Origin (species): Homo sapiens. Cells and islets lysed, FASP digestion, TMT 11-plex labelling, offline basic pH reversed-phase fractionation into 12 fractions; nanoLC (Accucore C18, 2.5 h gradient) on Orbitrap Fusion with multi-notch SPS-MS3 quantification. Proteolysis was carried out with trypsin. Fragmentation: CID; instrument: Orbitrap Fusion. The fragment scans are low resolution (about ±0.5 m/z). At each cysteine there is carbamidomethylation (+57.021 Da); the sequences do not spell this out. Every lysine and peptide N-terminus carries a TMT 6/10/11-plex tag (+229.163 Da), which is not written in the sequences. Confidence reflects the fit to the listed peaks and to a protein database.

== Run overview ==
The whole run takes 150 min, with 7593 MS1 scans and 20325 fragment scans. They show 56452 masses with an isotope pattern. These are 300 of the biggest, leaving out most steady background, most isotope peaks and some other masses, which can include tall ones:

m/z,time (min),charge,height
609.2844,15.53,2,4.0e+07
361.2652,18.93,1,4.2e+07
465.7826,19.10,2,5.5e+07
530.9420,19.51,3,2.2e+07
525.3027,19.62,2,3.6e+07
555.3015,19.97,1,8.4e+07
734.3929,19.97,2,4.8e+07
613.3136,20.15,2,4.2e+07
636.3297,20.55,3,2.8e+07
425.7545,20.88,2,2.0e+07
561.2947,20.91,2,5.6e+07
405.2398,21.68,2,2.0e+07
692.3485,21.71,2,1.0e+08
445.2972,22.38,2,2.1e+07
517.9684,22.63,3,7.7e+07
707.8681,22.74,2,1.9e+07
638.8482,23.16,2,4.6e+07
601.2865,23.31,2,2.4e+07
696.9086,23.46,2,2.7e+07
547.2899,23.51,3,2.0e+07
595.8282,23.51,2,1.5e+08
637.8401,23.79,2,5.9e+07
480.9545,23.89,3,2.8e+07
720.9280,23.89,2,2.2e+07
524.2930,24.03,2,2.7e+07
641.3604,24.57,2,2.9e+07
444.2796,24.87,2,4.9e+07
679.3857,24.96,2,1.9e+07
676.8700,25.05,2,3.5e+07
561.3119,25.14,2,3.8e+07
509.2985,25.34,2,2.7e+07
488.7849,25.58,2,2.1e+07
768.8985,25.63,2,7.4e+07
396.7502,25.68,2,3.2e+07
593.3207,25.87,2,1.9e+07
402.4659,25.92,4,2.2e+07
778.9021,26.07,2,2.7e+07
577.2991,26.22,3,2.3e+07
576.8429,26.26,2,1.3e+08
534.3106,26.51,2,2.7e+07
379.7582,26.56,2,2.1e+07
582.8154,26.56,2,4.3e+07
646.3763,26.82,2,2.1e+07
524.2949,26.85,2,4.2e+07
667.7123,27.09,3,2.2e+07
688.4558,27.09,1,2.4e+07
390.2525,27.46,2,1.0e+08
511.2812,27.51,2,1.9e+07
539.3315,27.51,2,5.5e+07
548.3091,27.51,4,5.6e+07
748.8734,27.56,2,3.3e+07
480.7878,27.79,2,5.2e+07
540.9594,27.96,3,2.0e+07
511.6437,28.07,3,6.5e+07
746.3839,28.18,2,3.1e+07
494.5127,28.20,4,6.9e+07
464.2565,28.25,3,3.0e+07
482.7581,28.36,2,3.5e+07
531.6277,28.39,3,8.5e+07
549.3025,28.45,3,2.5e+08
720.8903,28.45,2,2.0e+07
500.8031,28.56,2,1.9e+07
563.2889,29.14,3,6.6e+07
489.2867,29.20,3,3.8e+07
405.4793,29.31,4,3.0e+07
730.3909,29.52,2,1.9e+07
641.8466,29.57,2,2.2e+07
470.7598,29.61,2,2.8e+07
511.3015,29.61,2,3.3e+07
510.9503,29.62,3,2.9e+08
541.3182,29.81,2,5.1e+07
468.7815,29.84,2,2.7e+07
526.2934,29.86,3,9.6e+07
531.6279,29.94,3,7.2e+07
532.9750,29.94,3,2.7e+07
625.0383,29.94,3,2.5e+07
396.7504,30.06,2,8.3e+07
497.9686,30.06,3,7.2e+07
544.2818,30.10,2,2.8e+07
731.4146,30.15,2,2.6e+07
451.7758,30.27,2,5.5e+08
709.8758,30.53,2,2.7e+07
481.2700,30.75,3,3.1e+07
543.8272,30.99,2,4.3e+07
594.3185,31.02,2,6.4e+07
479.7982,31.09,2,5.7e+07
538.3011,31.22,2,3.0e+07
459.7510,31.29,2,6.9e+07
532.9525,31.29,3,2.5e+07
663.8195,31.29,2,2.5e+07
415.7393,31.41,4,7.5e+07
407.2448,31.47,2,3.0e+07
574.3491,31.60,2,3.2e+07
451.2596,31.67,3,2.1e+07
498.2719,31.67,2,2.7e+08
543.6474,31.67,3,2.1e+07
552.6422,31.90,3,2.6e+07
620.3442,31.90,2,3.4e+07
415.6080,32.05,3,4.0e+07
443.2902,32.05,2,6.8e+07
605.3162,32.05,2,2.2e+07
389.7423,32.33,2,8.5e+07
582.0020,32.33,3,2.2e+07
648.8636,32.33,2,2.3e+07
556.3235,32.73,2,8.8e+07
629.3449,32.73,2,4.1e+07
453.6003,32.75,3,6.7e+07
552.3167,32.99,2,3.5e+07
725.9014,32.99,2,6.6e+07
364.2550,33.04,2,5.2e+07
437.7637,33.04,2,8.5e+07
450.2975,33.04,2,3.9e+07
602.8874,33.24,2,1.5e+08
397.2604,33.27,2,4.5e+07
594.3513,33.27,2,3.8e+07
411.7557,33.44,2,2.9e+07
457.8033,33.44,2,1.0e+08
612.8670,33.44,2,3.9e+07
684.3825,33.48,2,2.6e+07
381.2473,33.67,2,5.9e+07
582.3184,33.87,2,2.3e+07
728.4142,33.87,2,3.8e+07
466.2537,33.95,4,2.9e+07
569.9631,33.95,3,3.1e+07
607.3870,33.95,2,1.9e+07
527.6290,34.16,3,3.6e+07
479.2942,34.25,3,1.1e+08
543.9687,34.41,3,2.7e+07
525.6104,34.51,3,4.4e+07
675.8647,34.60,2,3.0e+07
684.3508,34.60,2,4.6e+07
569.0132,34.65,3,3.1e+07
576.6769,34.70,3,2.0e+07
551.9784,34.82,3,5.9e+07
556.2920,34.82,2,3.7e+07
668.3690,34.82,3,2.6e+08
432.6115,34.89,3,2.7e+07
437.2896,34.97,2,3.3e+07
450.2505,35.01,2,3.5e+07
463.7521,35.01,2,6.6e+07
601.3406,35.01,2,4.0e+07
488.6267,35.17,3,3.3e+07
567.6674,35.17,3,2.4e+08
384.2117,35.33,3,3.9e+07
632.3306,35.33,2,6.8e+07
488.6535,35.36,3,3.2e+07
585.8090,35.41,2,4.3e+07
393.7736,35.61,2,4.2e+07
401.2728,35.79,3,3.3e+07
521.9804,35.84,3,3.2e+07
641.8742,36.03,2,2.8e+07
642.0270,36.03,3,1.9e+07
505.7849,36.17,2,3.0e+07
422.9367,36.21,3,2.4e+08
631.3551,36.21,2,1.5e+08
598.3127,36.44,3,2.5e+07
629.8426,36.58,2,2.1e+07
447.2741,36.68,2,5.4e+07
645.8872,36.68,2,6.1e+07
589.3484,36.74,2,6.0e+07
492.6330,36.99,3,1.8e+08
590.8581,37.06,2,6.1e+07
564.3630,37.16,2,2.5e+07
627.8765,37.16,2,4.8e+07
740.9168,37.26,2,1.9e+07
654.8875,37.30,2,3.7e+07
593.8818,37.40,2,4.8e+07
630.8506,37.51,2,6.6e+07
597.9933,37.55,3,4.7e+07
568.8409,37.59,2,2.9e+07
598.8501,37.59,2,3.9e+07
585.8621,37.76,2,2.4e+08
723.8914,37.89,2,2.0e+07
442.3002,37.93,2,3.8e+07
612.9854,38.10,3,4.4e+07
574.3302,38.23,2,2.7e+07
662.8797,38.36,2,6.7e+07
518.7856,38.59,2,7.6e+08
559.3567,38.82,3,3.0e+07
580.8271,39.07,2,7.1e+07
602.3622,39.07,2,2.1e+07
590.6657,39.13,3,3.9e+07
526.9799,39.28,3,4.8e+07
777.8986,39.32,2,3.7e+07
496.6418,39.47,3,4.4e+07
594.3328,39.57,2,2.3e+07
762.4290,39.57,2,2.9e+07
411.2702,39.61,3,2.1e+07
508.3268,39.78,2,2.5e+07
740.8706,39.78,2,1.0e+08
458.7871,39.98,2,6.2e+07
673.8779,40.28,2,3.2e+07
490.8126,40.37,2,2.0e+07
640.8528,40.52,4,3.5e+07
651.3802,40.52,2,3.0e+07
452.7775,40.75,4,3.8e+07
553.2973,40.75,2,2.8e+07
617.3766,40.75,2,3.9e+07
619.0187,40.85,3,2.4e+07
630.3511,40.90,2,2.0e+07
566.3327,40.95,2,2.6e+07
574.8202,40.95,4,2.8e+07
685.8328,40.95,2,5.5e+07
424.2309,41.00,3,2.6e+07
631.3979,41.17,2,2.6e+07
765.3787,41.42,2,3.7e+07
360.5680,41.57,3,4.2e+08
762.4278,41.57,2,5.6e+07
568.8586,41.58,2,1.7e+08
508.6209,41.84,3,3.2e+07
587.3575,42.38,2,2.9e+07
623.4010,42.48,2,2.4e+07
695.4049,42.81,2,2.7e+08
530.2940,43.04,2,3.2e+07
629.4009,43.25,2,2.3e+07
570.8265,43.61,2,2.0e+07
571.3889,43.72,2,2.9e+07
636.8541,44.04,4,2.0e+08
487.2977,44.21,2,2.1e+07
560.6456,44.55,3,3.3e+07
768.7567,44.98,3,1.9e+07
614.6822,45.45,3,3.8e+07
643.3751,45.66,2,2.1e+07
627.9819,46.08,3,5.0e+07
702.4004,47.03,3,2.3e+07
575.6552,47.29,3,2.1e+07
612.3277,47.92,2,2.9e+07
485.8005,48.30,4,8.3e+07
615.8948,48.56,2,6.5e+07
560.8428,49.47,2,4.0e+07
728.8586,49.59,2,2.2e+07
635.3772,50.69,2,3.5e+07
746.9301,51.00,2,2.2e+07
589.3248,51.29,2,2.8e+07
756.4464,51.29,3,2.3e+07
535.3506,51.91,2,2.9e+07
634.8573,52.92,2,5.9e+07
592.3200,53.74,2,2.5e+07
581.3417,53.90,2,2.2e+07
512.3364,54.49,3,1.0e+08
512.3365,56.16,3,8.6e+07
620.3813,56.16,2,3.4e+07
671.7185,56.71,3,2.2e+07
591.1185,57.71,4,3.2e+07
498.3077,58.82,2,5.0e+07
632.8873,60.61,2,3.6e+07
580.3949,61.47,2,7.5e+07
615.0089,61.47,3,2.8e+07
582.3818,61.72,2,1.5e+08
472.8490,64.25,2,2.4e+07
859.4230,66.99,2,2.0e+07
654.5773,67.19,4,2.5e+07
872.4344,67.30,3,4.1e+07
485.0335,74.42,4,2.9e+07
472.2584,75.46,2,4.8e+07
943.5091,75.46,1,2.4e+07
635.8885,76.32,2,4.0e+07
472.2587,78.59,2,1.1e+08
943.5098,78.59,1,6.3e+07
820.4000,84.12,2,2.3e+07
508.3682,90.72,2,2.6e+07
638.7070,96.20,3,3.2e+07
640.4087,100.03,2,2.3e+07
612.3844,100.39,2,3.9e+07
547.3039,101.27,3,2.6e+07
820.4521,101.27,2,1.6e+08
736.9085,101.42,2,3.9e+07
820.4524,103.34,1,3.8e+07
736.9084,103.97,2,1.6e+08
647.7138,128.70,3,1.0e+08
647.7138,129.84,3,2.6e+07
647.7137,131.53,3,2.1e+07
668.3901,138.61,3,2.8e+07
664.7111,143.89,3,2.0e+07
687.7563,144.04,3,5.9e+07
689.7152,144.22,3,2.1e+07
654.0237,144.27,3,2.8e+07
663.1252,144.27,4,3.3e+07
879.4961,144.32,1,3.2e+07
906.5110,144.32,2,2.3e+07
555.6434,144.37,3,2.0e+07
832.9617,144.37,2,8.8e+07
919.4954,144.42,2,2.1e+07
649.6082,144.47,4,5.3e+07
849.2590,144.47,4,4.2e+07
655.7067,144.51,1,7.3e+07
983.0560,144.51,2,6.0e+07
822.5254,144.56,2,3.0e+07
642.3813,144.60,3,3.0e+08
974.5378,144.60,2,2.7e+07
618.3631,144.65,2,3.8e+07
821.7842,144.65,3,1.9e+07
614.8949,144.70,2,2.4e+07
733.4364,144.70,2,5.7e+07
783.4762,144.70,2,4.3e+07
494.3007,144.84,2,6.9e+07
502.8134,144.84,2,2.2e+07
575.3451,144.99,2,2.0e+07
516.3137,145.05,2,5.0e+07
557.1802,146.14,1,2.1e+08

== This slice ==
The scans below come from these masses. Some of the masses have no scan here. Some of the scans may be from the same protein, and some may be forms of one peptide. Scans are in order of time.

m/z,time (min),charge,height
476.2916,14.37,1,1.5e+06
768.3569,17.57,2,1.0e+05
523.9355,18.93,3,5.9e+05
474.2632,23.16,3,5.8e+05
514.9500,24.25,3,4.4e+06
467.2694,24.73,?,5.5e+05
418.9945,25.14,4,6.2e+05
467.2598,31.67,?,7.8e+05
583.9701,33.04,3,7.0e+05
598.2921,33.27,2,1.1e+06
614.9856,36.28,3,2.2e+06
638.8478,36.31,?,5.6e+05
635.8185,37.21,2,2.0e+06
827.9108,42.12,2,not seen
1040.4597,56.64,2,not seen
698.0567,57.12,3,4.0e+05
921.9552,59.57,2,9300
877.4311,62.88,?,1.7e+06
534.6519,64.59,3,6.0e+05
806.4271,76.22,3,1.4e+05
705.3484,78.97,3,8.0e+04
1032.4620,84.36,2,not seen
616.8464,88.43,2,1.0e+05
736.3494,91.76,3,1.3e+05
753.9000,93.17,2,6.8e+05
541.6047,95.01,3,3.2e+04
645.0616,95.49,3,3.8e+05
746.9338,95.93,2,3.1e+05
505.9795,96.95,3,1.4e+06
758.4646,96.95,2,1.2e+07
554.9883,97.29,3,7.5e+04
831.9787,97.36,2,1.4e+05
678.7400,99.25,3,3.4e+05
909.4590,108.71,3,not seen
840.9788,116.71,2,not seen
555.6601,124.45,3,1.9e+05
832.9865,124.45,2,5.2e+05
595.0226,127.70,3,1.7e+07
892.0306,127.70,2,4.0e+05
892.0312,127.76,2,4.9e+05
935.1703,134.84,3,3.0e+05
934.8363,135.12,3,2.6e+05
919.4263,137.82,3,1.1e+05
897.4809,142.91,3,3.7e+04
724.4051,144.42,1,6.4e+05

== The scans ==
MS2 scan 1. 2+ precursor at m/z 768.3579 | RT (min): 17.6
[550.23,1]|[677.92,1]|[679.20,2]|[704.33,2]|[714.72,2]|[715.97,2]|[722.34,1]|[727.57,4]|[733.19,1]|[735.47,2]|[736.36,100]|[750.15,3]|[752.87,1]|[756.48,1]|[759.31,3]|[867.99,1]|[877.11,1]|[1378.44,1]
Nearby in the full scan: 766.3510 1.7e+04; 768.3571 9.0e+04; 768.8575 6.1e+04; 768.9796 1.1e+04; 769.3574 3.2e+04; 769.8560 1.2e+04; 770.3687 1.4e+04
Candidate sequences:
  CECNM(ox)GYK (0.60)
Assignments: b3 = 679.20, prec-H2O++ = 759.31

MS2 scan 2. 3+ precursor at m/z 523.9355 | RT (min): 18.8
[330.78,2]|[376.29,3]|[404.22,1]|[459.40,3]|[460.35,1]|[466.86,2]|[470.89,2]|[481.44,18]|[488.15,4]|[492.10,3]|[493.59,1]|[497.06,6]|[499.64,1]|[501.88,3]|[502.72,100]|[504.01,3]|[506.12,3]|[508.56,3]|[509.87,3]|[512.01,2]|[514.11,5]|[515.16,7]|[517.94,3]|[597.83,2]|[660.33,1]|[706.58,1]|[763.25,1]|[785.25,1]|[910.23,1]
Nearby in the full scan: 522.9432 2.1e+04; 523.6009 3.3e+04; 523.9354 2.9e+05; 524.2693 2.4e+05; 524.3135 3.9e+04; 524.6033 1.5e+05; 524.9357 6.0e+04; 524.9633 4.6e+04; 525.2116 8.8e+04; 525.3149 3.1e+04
Candidate sequences:
  SNQGFM(ox)HM(ox)K (0.90)
Assignments: y1 = 376.29, b7-H2O++ = 515.16, prec-H2O+++ = 517.94, b8++ = 597.83

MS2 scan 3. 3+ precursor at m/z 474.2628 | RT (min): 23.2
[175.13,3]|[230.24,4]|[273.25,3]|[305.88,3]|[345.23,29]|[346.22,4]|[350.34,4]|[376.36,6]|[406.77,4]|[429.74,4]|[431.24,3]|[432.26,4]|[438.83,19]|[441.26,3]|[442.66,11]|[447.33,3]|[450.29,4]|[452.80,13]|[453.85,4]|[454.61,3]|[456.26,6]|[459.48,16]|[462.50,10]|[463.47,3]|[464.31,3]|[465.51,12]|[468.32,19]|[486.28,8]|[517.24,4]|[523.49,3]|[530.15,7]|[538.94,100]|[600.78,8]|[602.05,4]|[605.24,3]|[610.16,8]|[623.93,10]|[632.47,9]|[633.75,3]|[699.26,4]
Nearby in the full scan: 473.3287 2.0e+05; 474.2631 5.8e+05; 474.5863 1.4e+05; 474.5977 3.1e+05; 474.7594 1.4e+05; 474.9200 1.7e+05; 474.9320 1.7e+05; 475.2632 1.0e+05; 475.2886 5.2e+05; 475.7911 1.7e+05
Candidate sequences:
  DPYSSRPLTR (0.98)
Assignments: y1 = 175.13, b1 = 345.23, b6-H2O++ = 459.48, y4 = 486.28, y9++ = 538.94, b3 = 605.24, b9++ = 623.93

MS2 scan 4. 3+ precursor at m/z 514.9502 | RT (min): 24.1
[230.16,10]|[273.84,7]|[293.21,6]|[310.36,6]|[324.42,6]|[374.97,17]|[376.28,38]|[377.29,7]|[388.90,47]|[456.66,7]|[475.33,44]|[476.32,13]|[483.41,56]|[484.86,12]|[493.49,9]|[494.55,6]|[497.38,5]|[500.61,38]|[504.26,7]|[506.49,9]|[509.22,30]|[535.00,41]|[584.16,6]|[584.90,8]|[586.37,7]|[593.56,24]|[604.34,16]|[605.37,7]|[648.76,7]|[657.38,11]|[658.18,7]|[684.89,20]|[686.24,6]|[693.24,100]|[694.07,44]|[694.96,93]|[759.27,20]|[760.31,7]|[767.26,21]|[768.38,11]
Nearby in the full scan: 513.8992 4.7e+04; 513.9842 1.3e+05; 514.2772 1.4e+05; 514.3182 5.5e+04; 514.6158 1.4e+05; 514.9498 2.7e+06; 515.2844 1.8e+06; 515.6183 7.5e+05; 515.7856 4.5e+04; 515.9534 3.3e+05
Candidate sequences:
  CRTEYEVK (0.99)
Assignments: b2++ = 273.84, y1 = 376.28, y1 M+1 = 377.29, b4++ = 388.90, y2 = 475.33, y2 M+1 = 476.32, prec-H2O+++ = 509.22, b6++ = 535.00, y3-H2O = 586.37, y3 = 604.34, y3 M+1 = 605.37, y4 = 767.26, y4 M+1 = 768.38

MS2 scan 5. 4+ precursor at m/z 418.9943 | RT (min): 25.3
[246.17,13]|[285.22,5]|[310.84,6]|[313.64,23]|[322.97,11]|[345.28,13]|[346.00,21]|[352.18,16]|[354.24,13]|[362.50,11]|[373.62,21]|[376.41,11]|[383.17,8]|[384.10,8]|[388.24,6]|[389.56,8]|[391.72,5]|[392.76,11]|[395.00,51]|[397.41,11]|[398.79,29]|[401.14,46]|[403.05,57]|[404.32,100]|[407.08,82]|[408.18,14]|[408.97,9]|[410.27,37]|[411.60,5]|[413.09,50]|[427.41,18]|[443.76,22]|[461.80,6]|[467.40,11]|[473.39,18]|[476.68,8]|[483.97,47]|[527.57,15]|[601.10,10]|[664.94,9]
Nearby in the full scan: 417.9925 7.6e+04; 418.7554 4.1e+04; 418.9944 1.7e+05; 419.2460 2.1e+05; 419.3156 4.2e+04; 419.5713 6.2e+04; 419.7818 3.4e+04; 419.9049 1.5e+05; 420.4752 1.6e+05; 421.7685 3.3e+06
Candidate sequences:
  KHEISM(ox)QVAR (0.99)
Assignments: y2 = 246.17, y5++ = 310.84, y3 = 345.28, y6++ = 354.24, b6+++ = 401.14, b3++ = 427.41, y4 = 473.39, b4++ = 483.97, b5++ = 527.57, b6++ = 601.10, b7++ = 664.94

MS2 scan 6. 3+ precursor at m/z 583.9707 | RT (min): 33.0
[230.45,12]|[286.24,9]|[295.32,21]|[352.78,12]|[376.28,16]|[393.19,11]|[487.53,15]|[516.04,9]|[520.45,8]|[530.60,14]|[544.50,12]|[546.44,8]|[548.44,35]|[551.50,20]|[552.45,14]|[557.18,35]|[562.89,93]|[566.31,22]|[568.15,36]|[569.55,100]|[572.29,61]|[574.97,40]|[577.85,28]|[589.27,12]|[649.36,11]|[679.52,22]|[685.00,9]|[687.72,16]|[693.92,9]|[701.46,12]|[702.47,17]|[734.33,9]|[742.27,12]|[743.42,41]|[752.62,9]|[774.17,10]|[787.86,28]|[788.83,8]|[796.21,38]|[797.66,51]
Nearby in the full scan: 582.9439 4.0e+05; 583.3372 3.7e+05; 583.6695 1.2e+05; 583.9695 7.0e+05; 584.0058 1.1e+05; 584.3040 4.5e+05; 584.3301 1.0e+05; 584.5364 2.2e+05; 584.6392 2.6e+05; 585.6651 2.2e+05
Candidate sequences:
  YPVIQTDDERER (0.99)
Assignments: y4++ or b3++ = 295.32, y5++ = 352.78, b1 = 393.19, y4 or b3 = 589.27, y11++ = 679.52, b4 = 702.47

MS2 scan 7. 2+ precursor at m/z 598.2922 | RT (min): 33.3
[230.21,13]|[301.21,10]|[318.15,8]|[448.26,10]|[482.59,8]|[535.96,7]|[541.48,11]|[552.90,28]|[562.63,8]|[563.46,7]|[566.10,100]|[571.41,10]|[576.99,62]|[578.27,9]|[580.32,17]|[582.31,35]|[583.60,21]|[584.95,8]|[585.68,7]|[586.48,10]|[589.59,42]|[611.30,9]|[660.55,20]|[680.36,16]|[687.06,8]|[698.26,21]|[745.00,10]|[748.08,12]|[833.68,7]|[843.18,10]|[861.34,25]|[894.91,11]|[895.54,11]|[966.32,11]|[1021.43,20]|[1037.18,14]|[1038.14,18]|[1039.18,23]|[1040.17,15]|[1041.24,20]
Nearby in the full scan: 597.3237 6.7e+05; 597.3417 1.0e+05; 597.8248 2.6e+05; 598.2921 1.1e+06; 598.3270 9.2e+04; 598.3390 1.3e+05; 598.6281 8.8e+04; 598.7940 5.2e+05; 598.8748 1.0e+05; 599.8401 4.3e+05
Candidate sequences:
  AFYSYCR (0.99)
Assignments: b1 = 301.21, y2-NH3 = 318.15, b2 = 448.26, y4 = 584.95, prec-H2O++ = 589.59, b3 = 611.30, b4-H2O = 680.36, b4 = 698.26, y5 = 748.08, b5 = 861.34, y6 = 895.54, b6 = 1021.43

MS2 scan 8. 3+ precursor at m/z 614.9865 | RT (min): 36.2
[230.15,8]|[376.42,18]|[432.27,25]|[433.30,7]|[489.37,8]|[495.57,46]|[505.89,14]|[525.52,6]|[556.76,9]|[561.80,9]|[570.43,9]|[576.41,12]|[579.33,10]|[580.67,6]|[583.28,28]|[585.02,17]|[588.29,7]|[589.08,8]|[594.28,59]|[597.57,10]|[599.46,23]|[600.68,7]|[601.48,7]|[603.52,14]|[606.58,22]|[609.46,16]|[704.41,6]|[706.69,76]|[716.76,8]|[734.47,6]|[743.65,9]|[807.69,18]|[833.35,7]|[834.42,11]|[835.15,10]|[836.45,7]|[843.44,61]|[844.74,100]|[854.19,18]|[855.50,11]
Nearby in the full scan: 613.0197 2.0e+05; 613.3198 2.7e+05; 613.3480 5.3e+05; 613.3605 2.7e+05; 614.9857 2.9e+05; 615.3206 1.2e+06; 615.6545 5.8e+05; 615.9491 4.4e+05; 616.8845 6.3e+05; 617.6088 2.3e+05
Candidate sequences:
  SDFCDREQSLK (0.99)
Assignments: y1 = 376.42, b2 = 432.27, b2 M+1 = 433.30, y2 = 489.37, y6++ = 495.57, b6++ = 505.89, b7++ = 570.43, y3 = 576.41, b3 = 579.33, y4 = 704.41, y9++ = 706.69, b10++ = 734.47, b5-H2O = 836.45

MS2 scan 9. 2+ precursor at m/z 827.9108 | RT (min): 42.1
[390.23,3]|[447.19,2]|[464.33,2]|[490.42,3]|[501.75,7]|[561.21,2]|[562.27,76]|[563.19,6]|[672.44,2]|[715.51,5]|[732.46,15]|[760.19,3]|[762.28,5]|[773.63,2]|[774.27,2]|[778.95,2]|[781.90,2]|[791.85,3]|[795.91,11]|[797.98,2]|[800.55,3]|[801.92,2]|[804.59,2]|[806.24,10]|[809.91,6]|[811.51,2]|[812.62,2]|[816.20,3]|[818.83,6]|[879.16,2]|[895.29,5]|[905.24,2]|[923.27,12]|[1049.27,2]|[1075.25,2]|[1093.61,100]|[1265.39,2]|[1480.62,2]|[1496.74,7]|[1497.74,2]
Candidate sequences:
  CGDPTYPPYVTR (0.99)
Assignments: b1 = 390.23, b2 = 447.19, b3 = 562.27, b3 M+1 = 563.19, y6-NH3 = 715.51, y6 = 732.46, b5 = 760.19, prec-H2O++ = 818.83, b6 = 923.27, y9 = 1093.61, b11 = 1480.62

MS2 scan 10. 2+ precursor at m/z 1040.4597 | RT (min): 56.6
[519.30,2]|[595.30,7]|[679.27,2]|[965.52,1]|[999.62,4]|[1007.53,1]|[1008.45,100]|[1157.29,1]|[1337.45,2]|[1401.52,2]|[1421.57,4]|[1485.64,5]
Candidate sequences:
  CECPM(ox)GYNLDYTGVR (0.90)
Assignments: b2 = 519.30, y5 = 595.30, b3 = 679.27, b10 = 1485.64

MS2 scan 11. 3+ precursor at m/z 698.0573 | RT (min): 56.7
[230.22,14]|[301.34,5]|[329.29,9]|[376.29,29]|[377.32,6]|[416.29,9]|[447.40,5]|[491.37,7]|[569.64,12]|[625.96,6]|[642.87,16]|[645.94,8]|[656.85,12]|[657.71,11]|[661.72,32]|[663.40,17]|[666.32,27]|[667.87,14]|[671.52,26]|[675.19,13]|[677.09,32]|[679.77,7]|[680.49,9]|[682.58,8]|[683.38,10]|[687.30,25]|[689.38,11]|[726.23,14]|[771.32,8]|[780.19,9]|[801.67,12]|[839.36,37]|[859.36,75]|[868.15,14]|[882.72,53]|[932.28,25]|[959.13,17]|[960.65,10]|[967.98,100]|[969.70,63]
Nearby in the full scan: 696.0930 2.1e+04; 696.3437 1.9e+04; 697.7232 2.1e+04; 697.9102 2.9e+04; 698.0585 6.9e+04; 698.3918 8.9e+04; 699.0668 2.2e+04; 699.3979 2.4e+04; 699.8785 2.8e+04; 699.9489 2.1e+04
Candidate sequences:
  VSPEEAIKCEDK (0.99)
Assignments: a1 = 301.34, b1 = 329.29, y1 = 376.29, y1 M+1 = 377.32, b2 = 416.29, y2 = 491.37, y5++ = 569.64, y6++ = 625.96, b8++ = 656.85, y7++ = 661.72, y8++ = 726.23, b5 = 771.32, y4 = 780.19, b10++ = 801.67, y10++ = 839.36, b11++ = 859.36, y11++ = 882.72

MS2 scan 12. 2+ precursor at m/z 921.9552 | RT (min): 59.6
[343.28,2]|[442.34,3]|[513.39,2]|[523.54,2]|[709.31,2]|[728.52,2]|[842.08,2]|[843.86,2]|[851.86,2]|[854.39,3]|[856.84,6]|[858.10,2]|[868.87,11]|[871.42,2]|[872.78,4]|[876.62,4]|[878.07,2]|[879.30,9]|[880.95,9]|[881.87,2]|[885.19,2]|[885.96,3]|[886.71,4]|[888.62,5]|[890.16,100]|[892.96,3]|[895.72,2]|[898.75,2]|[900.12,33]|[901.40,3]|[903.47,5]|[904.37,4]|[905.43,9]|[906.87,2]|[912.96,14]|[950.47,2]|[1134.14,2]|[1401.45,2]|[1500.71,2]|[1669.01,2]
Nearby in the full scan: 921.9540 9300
Candidate sequences:
  LVASQYGWSGNM(ox)ER (0.85)
Assignments: b1 = 343.28, b2 = 442.34, b3 = 513.39, y6 = 709.31, prec-H2O++ = 912.96

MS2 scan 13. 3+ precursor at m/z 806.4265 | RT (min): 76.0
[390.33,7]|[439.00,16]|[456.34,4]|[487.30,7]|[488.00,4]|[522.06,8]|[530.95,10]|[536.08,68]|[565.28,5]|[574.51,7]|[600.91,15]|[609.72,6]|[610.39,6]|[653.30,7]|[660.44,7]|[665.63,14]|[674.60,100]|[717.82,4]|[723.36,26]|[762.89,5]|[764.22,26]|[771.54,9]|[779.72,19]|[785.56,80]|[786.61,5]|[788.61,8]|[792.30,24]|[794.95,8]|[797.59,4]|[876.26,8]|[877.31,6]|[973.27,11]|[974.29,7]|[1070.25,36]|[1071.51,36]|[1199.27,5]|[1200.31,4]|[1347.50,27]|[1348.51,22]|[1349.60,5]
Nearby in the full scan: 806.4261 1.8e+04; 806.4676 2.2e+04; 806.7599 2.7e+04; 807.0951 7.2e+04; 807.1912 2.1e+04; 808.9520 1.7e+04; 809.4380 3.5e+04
Candidate sequences:
  YSTLHTQSAEPPPPPEPARI (0.90)
Assignments: y7++ = 390.33, y4-NH3 or y8++ = 439.00, y4 = 456.34, y9++ = 487.30, b7++ = 530.95, y10++ = 536.08, b9++ = 609.72, b10-NH3++ or b10-H2O++ = 665.63, b10++ = 674.60, b11++ = 723.36, b12++ = 771.54, y8 = 876.26, y8 M+1 = 877.31, y9 = 973.27, y9 M+1 = 974.29, y10 = 1070.25, y11 = 1199.27, y11 M+1 = 1200.31, b10 = 1347.50, b10 M+1 = 1348.51

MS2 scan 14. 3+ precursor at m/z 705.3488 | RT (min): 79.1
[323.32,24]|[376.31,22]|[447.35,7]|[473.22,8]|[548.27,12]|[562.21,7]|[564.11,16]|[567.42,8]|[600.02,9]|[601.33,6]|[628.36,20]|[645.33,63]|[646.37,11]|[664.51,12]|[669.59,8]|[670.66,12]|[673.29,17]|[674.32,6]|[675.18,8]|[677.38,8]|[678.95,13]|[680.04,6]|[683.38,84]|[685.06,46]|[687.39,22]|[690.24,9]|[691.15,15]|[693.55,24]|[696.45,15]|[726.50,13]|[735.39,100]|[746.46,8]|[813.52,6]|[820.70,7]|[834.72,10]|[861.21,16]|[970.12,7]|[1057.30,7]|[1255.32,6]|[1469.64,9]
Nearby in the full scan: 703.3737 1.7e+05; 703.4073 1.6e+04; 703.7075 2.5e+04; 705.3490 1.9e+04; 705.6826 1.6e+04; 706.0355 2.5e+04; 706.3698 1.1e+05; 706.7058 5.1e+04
Candidate sequences:
  CLCNEGYELTPDGK (0.99)
Assignments: y4++ = 323.32, y1 = 376.31, y3 = 548.27, b7++ = 564.11, y8-H2O++ = 567.42, b8++ or y4-NH3 = 628.36, y4 = 645.33, y4 M+1 = 646.37, y10++ = 669.59, b9++ = 685.06, y11++ or b10-H2O++ = 726.50, b10++ = 735.39, y5 = 746.46, b8 = 1255.32, b10 = 1469.64

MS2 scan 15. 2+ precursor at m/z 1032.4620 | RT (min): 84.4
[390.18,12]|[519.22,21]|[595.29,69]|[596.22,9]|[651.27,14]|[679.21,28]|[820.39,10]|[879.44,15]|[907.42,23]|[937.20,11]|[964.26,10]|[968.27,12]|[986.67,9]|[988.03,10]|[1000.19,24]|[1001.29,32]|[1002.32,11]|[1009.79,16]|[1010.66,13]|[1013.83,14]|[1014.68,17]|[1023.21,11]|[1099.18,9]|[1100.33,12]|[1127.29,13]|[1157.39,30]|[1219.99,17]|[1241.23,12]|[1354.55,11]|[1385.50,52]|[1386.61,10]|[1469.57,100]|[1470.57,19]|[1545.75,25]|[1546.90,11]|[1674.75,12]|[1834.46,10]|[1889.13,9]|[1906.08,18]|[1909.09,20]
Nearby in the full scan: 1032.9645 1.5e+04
Compared with scan 10, the neutral mass is about 16.00 Da lighter. The peaks in common include that scan's b2, b3 and y5. Moved by the same mass: that scan's b10 to 1469.57.
Candidate sequences:
  CECPMGYNLDYTGVR (0.99)
Assignments: b1 = 390.18, b2 = 519.22, y5 = 595.29, y5 M+1 = 596.22, a3 = 651.27, b3 = 679.21, a5 = 879.44, b5 = 907.42, y8 = 937.20, b6 = 964.26, prec-H2O++ = 1023.21, y9 = 1100.33, b7 = 1127.29, y10 = 1157.39, b8 = 1241.23, b9 = 1354.55, y12 = 1385.50, y12 M+1 = 1386.61, b10 = 1469.57, b10 M+1 = 1470.57, y13 = 1545.75, y13 M+1 = 1546.90, y14 = 1674.75

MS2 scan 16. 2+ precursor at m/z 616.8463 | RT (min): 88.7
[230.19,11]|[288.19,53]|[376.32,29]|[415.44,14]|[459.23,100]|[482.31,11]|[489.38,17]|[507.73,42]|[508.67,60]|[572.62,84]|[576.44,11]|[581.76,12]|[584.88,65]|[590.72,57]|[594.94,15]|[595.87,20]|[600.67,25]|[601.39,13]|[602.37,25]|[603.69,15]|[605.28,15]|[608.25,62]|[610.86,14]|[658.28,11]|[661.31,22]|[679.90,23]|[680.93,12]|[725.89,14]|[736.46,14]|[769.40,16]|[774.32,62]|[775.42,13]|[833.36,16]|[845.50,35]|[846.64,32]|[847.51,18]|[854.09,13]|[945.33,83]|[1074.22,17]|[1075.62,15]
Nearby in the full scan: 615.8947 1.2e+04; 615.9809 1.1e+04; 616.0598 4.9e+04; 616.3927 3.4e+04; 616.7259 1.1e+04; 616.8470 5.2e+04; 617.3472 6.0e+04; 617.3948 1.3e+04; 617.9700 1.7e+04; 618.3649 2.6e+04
Candidate sequences:
  NDIPFELR (0.25)
Assignments: y2 = 288.19, b2 = 459.23, prec-H2O++ = 608.25, y5 = 661.31, y6 = 774.32, y6 M+1 = 775.42, b6 = 945.33

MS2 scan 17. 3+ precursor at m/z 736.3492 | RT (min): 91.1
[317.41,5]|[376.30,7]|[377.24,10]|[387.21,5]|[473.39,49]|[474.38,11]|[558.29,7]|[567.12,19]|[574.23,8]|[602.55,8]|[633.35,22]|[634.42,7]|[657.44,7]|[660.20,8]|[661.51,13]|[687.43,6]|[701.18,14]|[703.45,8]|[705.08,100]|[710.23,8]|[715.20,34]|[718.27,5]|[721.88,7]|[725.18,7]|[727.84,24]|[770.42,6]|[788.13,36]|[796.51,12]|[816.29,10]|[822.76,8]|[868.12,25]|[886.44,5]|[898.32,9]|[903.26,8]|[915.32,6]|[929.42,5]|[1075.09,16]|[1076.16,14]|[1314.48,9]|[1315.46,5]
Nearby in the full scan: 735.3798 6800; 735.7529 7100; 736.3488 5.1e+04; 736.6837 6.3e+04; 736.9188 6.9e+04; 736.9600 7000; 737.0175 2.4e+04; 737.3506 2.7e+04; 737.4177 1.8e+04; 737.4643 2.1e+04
Candidate sequences:
  M(ox)PGEGWGDPCELCPK (0.99)
Assignments: y3++ = 317.41, y1 = 376.30, b1 = 377.24, y2 = 473.39, y7++ = 567.12, y3 = 633.35, y3 M+1 = 634.42, b4 = 660.20, b12++ = 788.13, b13++ = 868.12, b6 = 903.26, b10-H2O = 1314.48, b10-H2O M+1 = 1315.46

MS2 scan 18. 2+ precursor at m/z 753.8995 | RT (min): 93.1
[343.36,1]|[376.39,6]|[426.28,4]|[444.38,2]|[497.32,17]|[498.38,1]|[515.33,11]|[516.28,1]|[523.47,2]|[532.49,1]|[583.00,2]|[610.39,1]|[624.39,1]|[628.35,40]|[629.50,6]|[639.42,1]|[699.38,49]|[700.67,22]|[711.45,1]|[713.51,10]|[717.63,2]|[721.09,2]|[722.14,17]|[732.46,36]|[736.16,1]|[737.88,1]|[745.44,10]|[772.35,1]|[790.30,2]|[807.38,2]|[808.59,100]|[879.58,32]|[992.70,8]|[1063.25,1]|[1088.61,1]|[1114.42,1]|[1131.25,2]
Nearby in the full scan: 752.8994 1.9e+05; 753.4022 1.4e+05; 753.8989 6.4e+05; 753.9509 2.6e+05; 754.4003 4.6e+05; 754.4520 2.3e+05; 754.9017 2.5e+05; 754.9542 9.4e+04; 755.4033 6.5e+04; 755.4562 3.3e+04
Candidate sequences: no peptide assigned

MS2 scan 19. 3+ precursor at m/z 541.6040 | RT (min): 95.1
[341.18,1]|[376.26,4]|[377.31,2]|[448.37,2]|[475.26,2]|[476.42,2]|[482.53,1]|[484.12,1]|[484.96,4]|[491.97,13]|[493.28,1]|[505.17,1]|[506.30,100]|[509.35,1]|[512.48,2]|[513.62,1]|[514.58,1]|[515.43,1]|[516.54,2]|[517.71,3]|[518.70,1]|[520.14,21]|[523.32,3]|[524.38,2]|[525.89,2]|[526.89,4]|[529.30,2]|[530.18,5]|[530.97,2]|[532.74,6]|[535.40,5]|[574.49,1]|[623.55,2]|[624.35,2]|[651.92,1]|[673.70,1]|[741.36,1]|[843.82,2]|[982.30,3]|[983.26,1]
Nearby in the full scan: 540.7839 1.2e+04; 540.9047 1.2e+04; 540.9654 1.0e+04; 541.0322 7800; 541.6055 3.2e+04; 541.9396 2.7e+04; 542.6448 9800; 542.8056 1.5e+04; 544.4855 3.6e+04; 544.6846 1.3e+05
Candidate sequences: no confident match

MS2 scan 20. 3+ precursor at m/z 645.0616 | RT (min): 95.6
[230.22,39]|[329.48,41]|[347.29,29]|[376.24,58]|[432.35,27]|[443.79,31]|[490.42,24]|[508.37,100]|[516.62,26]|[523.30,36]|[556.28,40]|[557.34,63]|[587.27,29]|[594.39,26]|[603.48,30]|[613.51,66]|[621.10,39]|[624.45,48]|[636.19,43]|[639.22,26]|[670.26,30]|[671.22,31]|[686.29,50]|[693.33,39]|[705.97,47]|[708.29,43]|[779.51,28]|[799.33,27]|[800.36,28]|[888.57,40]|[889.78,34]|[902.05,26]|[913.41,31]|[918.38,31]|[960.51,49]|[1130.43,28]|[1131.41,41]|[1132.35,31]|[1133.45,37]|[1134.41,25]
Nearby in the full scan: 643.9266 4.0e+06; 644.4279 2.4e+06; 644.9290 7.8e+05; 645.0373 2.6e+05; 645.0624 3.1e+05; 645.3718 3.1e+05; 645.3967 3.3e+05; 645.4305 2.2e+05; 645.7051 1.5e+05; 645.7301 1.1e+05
Candidate sequences:
  KAVEEPLNAFK (0.99)
Assignments: y1 = 376.24, b4++ = 443.79, b5++ = 508.37, y2 = 523.30, b6++ = 557.34, b1 = 587.27, y3 = 594.39, b7++ = 613.51, prec-H2O+++ = 639.22, b8++ = 670.26, b9++ = 705.97, y4 = 708.29, b10++ = 779.51, y6 = 918.38

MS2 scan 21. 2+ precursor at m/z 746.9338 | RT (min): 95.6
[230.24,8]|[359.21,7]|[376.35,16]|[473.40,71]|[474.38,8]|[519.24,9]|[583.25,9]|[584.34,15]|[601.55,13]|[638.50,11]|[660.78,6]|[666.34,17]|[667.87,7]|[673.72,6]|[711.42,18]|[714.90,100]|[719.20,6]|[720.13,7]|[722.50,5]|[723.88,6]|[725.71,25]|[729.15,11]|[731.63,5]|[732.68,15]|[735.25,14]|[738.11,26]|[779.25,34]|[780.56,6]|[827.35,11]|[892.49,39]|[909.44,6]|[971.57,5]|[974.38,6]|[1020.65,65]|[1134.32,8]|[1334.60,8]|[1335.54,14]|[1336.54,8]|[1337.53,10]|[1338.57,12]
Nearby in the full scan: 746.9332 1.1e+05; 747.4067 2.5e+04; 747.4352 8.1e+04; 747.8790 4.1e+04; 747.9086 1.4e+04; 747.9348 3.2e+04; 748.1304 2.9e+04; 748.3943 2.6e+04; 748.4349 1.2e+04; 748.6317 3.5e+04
Candidate sequences:
  ECFLIQPK (0.99)
Assignments: y1 = 376.35, y2 = 473.40, y2 M+1 = 474.38, b2 = 519.24, y3-H2O = 583.25, y3-NH3 = 584.34, y3 = 601.55, a3 = 638.50, b3 = 666.34, y4 = 714.90, prec-H2O++ = 738.11, b4 = 779.25, y5 = 827.35, b5 = 892.49, b6 = 1020.65

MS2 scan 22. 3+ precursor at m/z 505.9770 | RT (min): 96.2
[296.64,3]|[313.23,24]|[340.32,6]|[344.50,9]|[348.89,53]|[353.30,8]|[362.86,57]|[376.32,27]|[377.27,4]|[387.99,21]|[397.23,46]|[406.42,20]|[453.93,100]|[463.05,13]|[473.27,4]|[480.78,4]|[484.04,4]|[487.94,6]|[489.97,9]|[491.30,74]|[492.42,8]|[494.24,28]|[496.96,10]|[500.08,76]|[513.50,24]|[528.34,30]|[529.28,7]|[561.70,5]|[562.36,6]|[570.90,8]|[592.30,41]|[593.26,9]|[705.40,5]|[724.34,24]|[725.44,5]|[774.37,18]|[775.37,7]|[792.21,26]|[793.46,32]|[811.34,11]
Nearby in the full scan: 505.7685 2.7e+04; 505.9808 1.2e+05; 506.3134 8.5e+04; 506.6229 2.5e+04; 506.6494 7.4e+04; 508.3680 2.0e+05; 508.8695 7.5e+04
Candidate sequences:
  LANPVSLTDK (0.99)
Assignments: y3++ = 296.64, y4++ = 353.30, b5++ = 362.86, y1 = 376.32, y1 M+1 = 377.27, y5++ or b6-H2O++ = 397.23, b6++ = 406.42, b7-H2O++ = 453.93, b7++ = 463.05, y2-H2O = 473.27, y2 = 491.30, y2 M+1 = 492.42, prec-H2O+++ = 500.08, b8++ = 513.50, b3 = 528.34, b3 M+1 = 529.28, b9++ = 570.90, y3 = 592.30, y3 M+1 = 593.26, y4 = 705.40, b5 = 724.34, b5 M+1 = 725.44, b6 = 811.34

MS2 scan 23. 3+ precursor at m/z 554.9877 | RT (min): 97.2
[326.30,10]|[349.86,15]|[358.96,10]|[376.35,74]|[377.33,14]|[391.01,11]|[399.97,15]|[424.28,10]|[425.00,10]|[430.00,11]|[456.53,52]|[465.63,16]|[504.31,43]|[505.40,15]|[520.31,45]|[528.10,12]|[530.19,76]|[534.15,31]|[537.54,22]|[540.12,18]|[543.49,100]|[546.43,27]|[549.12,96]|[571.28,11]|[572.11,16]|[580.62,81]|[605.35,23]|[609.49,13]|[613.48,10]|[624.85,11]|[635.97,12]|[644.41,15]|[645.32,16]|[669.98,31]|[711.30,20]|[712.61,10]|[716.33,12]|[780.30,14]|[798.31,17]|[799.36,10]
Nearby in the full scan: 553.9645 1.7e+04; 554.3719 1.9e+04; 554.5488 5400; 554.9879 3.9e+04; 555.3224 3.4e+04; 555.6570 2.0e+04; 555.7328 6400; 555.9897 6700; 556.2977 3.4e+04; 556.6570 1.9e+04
Candidate sequences:
  SIPALSMETQK (0.99)
Assignments: y1 = 376.35, y1 M+1 = 377.33, b6++ = 399.97, b7-H2O++ = 456.53, y2 = 504.31, y2 M+1 = 505.40, b8++ = 530.19, prec-H2O+++ = 549.12, b9++ = 580.62, y3 = 605.35, b10++ = 644.41, b5 = 711.30, b6 = 798.31, b6 M+1 = 799.36

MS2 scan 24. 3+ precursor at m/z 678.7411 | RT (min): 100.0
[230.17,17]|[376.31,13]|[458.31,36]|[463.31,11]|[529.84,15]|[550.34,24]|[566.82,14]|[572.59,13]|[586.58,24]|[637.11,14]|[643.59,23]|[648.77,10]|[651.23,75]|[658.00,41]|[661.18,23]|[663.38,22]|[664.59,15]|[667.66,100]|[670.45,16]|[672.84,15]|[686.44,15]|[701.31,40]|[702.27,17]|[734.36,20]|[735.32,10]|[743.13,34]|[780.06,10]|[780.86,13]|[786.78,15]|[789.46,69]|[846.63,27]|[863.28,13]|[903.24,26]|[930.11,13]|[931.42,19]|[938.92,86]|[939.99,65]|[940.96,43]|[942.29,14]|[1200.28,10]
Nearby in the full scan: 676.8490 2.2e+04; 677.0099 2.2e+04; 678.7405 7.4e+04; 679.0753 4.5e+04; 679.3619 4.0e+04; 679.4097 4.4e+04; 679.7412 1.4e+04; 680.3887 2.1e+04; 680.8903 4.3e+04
Candidate sequences:
  LDQDKIEALSSK (0.99)
Assignments: y1 = 376.31, b2 = 458.31, y2 = 463.31, b5++ = 529.84, y3 = 550.34, b6++ = 586.58, b7++ = 651.23, y4 = 663.38, y8++ = 667.66, prec-H2O+++ = 672.84, b8++ = 686.44, b4 = 701.31, b4 M+1 = 702.27, y5 = 734.36, y5 M+1 = 735.32, b9++ = 743.13, y10-H2O++ = 780.06, b10++ = 786.78, y10++ = 789.46, y11++ = 846.63

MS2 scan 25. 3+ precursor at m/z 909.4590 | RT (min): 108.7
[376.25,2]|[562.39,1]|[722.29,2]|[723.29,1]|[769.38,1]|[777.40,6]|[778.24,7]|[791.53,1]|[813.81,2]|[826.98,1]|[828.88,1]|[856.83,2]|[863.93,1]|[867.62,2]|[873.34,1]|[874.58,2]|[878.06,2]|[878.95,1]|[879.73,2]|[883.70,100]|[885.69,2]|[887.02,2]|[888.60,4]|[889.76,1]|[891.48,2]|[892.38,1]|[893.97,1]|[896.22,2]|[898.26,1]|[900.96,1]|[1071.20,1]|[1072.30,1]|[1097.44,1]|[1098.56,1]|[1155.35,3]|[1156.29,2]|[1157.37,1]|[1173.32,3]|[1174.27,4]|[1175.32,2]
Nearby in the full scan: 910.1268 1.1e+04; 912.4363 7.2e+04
Candidate sequences:
  LLLEETSSAPQEQYGECGEK (0.90)
Assignments: y11++ = 777.40, y13++ = 856.83

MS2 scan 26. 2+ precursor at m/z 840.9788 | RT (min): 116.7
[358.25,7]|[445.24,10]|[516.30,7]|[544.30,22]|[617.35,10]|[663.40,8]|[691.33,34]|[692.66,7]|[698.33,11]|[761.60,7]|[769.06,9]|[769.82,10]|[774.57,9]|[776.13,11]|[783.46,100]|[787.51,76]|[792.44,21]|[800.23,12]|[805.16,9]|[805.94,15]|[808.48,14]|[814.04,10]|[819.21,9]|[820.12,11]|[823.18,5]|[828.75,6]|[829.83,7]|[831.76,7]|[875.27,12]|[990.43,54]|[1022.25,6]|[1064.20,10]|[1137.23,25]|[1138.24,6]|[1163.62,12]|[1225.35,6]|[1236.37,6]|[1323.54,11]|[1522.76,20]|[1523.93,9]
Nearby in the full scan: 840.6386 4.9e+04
Candidate sequences:
  QSVFPFESGKP (0.90)
Assignments: b1 = 358.25, b2 = 445.24, a3 = 516.30, b3 = 544.30, y4 = 617.35, a4 = 663.40, b4 = 691.33, b10++ = 783.46, prec-H2O++ = 831.76, y6-H2O = 875.27, y7 = 990.43, y9 = 1236.37, y10 = 1323.54

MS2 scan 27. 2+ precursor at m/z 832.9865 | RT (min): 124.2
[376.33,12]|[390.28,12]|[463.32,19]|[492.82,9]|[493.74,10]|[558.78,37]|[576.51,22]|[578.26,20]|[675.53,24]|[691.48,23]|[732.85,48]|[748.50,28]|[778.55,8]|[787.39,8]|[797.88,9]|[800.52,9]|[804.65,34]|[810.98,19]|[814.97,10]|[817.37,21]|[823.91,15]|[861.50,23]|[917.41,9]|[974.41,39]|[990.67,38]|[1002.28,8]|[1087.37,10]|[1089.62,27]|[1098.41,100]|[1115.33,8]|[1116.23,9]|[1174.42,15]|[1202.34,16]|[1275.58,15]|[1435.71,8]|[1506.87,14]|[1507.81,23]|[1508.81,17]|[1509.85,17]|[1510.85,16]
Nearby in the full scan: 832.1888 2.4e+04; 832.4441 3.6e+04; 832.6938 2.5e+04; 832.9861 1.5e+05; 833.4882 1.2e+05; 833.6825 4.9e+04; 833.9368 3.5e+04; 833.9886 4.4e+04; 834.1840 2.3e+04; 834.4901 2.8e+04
Candidate sequences:
  CTSLGIEVLSK (0.99)
Assignments: y1 = 376.33, b1 = 390.28, y2 or a2 = 463.32, y3 = 576.51, b3 = 578.26, y4 = 675.53, b4 = 691.48, b5 = 748.50, y5 = 804.65, prec-H2O++ = 823.91, b6 = 861.50, y6 = 917.41, y7 = 974.41, b7 = 990.67, b8 = 1089.62, y10 = 1275.58

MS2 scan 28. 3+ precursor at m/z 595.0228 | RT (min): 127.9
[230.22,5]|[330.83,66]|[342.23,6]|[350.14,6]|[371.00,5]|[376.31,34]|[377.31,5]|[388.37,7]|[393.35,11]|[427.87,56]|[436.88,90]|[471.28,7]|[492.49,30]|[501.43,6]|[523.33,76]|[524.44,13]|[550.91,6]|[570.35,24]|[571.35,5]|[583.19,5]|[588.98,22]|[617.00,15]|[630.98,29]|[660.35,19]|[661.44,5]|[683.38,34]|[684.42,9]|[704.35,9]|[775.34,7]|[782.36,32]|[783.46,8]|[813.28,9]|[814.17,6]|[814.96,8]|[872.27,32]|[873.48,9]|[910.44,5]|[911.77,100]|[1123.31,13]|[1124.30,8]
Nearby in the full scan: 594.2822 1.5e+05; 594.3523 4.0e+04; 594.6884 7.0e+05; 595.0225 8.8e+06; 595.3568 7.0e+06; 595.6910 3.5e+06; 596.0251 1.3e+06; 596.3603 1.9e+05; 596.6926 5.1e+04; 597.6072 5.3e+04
Candidate sequences:
  IQVLVEPDHFK (0.99)
Assignments: y3++ = 330.83, b4++ = 342.23, y1 = 376.31, y1 M+1 = 377.31, y4++ = 388.37, y5-H2O++ = 427.87, y5++ = 436.88, b2 = 471.28, y6-H2O++ = 492.49, y6++ = 501.43, y2 = 523.33, y2 M+1 = 524.44, y7++ = 550.91, b3 = 570.35, b3 M+1 = 571.35, prec-H2O+++ = 588.98, b9++ = 630.98, y3 = 660.35, y3 M+1 = 661.44, b4 = 683.38, b4 M+1 = 684.42, b10++ = 704.35, y4 = 775.34, b5 = 782.36, b5 M+1 = 783.46, y5 = 872.27, b6 = 911.77

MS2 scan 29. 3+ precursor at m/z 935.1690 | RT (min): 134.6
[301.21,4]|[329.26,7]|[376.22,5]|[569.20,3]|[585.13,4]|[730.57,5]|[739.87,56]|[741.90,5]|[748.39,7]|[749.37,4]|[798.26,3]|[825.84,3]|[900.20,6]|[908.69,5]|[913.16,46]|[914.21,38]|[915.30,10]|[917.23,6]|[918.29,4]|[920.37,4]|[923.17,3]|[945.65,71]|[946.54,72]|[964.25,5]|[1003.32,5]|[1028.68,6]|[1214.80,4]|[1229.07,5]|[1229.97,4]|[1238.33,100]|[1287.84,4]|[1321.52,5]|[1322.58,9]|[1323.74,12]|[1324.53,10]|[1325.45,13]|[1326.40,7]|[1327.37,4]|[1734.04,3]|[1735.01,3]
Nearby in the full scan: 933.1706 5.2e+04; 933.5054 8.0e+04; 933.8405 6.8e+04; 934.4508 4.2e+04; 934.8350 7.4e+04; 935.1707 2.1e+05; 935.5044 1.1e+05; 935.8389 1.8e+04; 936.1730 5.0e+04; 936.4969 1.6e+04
Candidate sequences:
  VPN(deam)EEDPSLDRPFISEGTTLK (0.40)
  VPNEEDPSLDRPFISEGTTLK via the M+1 peak (0.15)
Assignments, taking the likeliest candidate: a1 = 301.21, b1 = 329.26, y1 = 376.22, y13+++ = 569.20, y11++ = 739.87, b11++ = 741.90, y5 = 748.39, y20+++ = 825.84, b14++ = 920.37, y15++ = 945.65, y16++ = 1003.32, b16++ = 1028.68, b20++ = 1214.80, y20-H2O++ = 1229.07, y20++ = 1238.33, y10 = 1321.52

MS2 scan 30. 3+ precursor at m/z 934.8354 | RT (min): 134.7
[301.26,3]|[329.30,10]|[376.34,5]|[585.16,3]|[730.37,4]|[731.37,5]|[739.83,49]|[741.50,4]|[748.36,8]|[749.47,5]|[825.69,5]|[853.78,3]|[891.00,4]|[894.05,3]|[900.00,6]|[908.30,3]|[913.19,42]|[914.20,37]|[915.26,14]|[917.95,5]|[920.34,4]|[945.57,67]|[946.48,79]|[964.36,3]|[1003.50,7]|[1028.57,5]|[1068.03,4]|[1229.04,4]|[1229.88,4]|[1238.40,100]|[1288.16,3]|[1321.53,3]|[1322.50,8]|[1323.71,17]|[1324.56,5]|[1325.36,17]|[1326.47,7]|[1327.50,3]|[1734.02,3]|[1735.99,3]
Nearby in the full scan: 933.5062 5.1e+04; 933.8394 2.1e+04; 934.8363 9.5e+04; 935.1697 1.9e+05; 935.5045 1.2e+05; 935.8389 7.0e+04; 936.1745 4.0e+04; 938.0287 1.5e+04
Candidate sequences:
  VPNEEDPSLDRPFISEGTTLK (0.99)
Assignments: a1 = 301.26, b1 = 329.30, y1 = 376.34, y5-NH3 = 731.37, y11++ = 739.83, b11++ = 741.50, y5 = 748.36, y5 M+1 = 749.47, y13++ = 853.78, b6 = 913.19, y15++ = 945.57, y7-H2O = 946.48, y7 = 964.36, y10 = 1321.53, b10 = 1325.36, b10 M+1 = 1326.47

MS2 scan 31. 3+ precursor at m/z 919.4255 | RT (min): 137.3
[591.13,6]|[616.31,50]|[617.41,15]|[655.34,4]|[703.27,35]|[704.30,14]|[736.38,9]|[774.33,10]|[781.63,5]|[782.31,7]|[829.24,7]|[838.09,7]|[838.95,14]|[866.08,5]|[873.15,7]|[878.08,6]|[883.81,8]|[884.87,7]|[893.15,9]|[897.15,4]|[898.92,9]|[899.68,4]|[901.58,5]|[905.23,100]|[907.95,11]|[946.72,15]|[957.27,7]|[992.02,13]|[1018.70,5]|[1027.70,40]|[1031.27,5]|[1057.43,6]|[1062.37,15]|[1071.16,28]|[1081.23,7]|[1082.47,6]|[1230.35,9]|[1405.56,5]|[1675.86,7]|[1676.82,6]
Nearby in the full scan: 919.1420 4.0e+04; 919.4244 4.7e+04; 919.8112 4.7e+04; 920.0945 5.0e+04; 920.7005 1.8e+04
Candidate sequences:
  VEDGAQQCLDCGLCFASPGSLSR (0.90)
Assignments: y6 = 616.31, y6 M+1 = 617.41, y7 = 703.27, y7 M+1 = 704.30, y8 = 774.33, b12++ = 781.63, b7 = 957.27, b15++ = 992.02, b16++ = 1027.70, b17-H2O++ or b17-NH3++ = 1062.37, b17++ = 1071.16, y10 = 1081.23, b9 = 1230.35, b13 = 1675.86, b13 M+1 = 1676.82

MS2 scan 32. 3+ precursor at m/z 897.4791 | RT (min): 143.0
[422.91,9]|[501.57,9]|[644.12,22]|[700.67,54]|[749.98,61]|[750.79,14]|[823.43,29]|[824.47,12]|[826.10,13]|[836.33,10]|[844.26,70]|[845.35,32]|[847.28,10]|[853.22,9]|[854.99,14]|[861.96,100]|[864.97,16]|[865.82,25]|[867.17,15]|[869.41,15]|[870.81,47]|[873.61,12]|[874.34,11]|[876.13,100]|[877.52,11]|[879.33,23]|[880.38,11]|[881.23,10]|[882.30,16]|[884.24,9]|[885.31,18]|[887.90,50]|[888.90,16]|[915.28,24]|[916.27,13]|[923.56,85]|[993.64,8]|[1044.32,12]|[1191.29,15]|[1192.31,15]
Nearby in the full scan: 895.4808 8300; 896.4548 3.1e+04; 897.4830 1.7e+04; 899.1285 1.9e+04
Candidate sequences: unknown

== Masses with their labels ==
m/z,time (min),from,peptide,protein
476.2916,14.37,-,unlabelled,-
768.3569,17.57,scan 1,CECNM(ox)GYK (uncertain),"FBN2, if the peptide is right"
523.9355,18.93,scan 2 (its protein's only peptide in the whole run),SNQGFM(ox)HM(ox)K,SHB (rests on one peptide)
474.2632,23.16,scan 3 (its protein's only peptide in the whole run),DPYSSRPLTR,COLGALT2 (rests on one peptide)
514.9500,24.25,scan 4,CRTEYEVK,PAIP1
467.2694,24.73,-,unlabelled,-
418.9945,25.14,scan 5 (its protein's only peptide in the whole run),KHEISM(ox)QVAR,AGPAT4 (rests on one peptide)
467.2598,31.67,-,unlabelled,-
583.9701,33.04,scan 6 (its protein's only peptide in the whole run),YPVIQTDDERER,MARVELD2 (rests on one peptide)
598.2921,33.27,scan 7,AFYSYCR,DOP1B
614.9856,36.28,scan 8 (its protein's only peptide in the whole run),SDFCDREQSLK,SEMA4D (rests on one peptide)
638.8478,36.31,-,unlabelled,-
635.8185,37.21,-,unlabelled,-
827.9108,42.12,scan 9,CGDPTYPPYVTR,CELA2A
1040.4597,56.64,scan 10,CECPM(ox)GYNLDYTGVR,FBN2
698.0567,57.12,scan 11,VSPEEAIKCEDK,EIF2S1
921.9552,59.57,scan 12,LVASQYGWSGNM(ox)ER,HSP90B1 (or a close relative)
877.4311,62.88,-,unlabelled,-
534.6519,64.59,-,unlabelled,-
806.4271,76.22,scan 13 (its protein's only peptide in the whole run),YSTLHTQSAEPPPPPEPARI,CD99L2 (rests on one peptide)
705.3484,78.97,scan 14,CLCNEGYELTPDGK,FBN2
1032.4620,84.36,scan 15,CECPMGYNLDYTGVR,FBN2
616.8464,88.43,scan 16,NDIPFELR (only a guess),"GSTT1, if the peptide is right"
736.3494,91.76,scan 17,M(ox)PGEGWGDPCELCPK,FBN2
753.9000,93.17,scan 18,unlabelled,-
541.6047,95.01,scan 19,unlabelled,-
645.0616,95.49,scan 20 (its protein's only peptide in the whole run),KAVEEPLNAFK,CD47 (rests on one peptide)
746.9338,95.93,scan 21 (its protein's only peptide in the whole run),ECFLIQPK,CMSS1 (rests on one peptide)
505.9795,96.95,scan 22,LANPVSLTDK,CELA2A (or a close relative)
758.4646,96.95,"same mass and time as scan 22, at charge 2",LANPVSLTDK,CELA2A (or a close relative)
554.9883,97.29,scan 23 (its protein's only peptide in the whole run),SIPALSMETQK,CHAMP1 (rests on one peptide)
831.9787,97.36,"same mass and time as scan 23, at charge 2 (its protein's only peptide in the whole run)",SIPALSMETQK,CHAMP1 (rests on one peptide)
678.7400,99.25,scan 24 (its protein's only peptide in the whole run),LDQDKIEALSSK,TRAF2 (rests on one peptide)
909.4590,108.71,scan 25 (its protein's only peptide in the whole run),LLLEETSSAPQEQYGECGEK,KAT6A (rests on one peptide)
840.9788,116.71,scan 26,QSVFPFESGKP,LGALS3
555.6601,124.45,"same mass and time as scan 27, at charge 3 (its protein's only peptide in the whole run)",CTSLGIEVLSK,GGT7 (rests on one peptide)
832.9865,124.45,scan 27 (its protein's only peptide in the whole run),CTSLGIEVLSK,GGT7 (rests on one peptide)
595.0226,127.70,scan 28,IQVLVEPDHFK,LGALS3
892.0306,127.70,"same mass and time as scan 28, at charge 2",IQVLVEPDHFK,LGALS3
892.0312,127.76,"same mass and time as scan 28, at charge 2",IQVLVEPDHFK,LGALS3
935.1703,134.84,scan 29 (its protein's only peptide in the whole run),VPN(deam)EEDPSLDRPFISEGTTLK (only a guess),"TGFBR1, if the peptide is right (rests on one peptide)"
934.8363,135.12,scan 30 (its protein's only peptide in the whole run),VPNEEDPSLDRPFISEGTTLK,TGFBR1 (rests on one peptide)
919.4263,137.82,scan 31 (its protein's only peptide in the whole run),VEDGAQQCLDCGLCFASPGSLSR,ZNF687 (rests on one peptide)
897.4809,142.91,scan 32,unlabelled,-
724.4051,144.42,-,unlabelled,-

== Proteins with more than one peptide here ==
- Scans 9 and 22: 2 peptides of Chymotrypsin-like elastase family member 2A (CELA2A, P08217). These scans cover residues 17-28 and 127-136 of its 269 residues. 1 of the peptides could also come from a close relative.
- Scans 10, 14, 15 and 17: 3 peptides of Fibrillin-2 (FBN2, P35556). These scans cover residues 1999-2012, 2131-2145 and 2196-2210 of its 2912 residues. Scan 1 may belong here too.
- Scans 26 and 28: 2 peptides of Galectin-3 (LGALS3, P17931). These scans cover residues 187-197 and 200-210 of its 250 residues.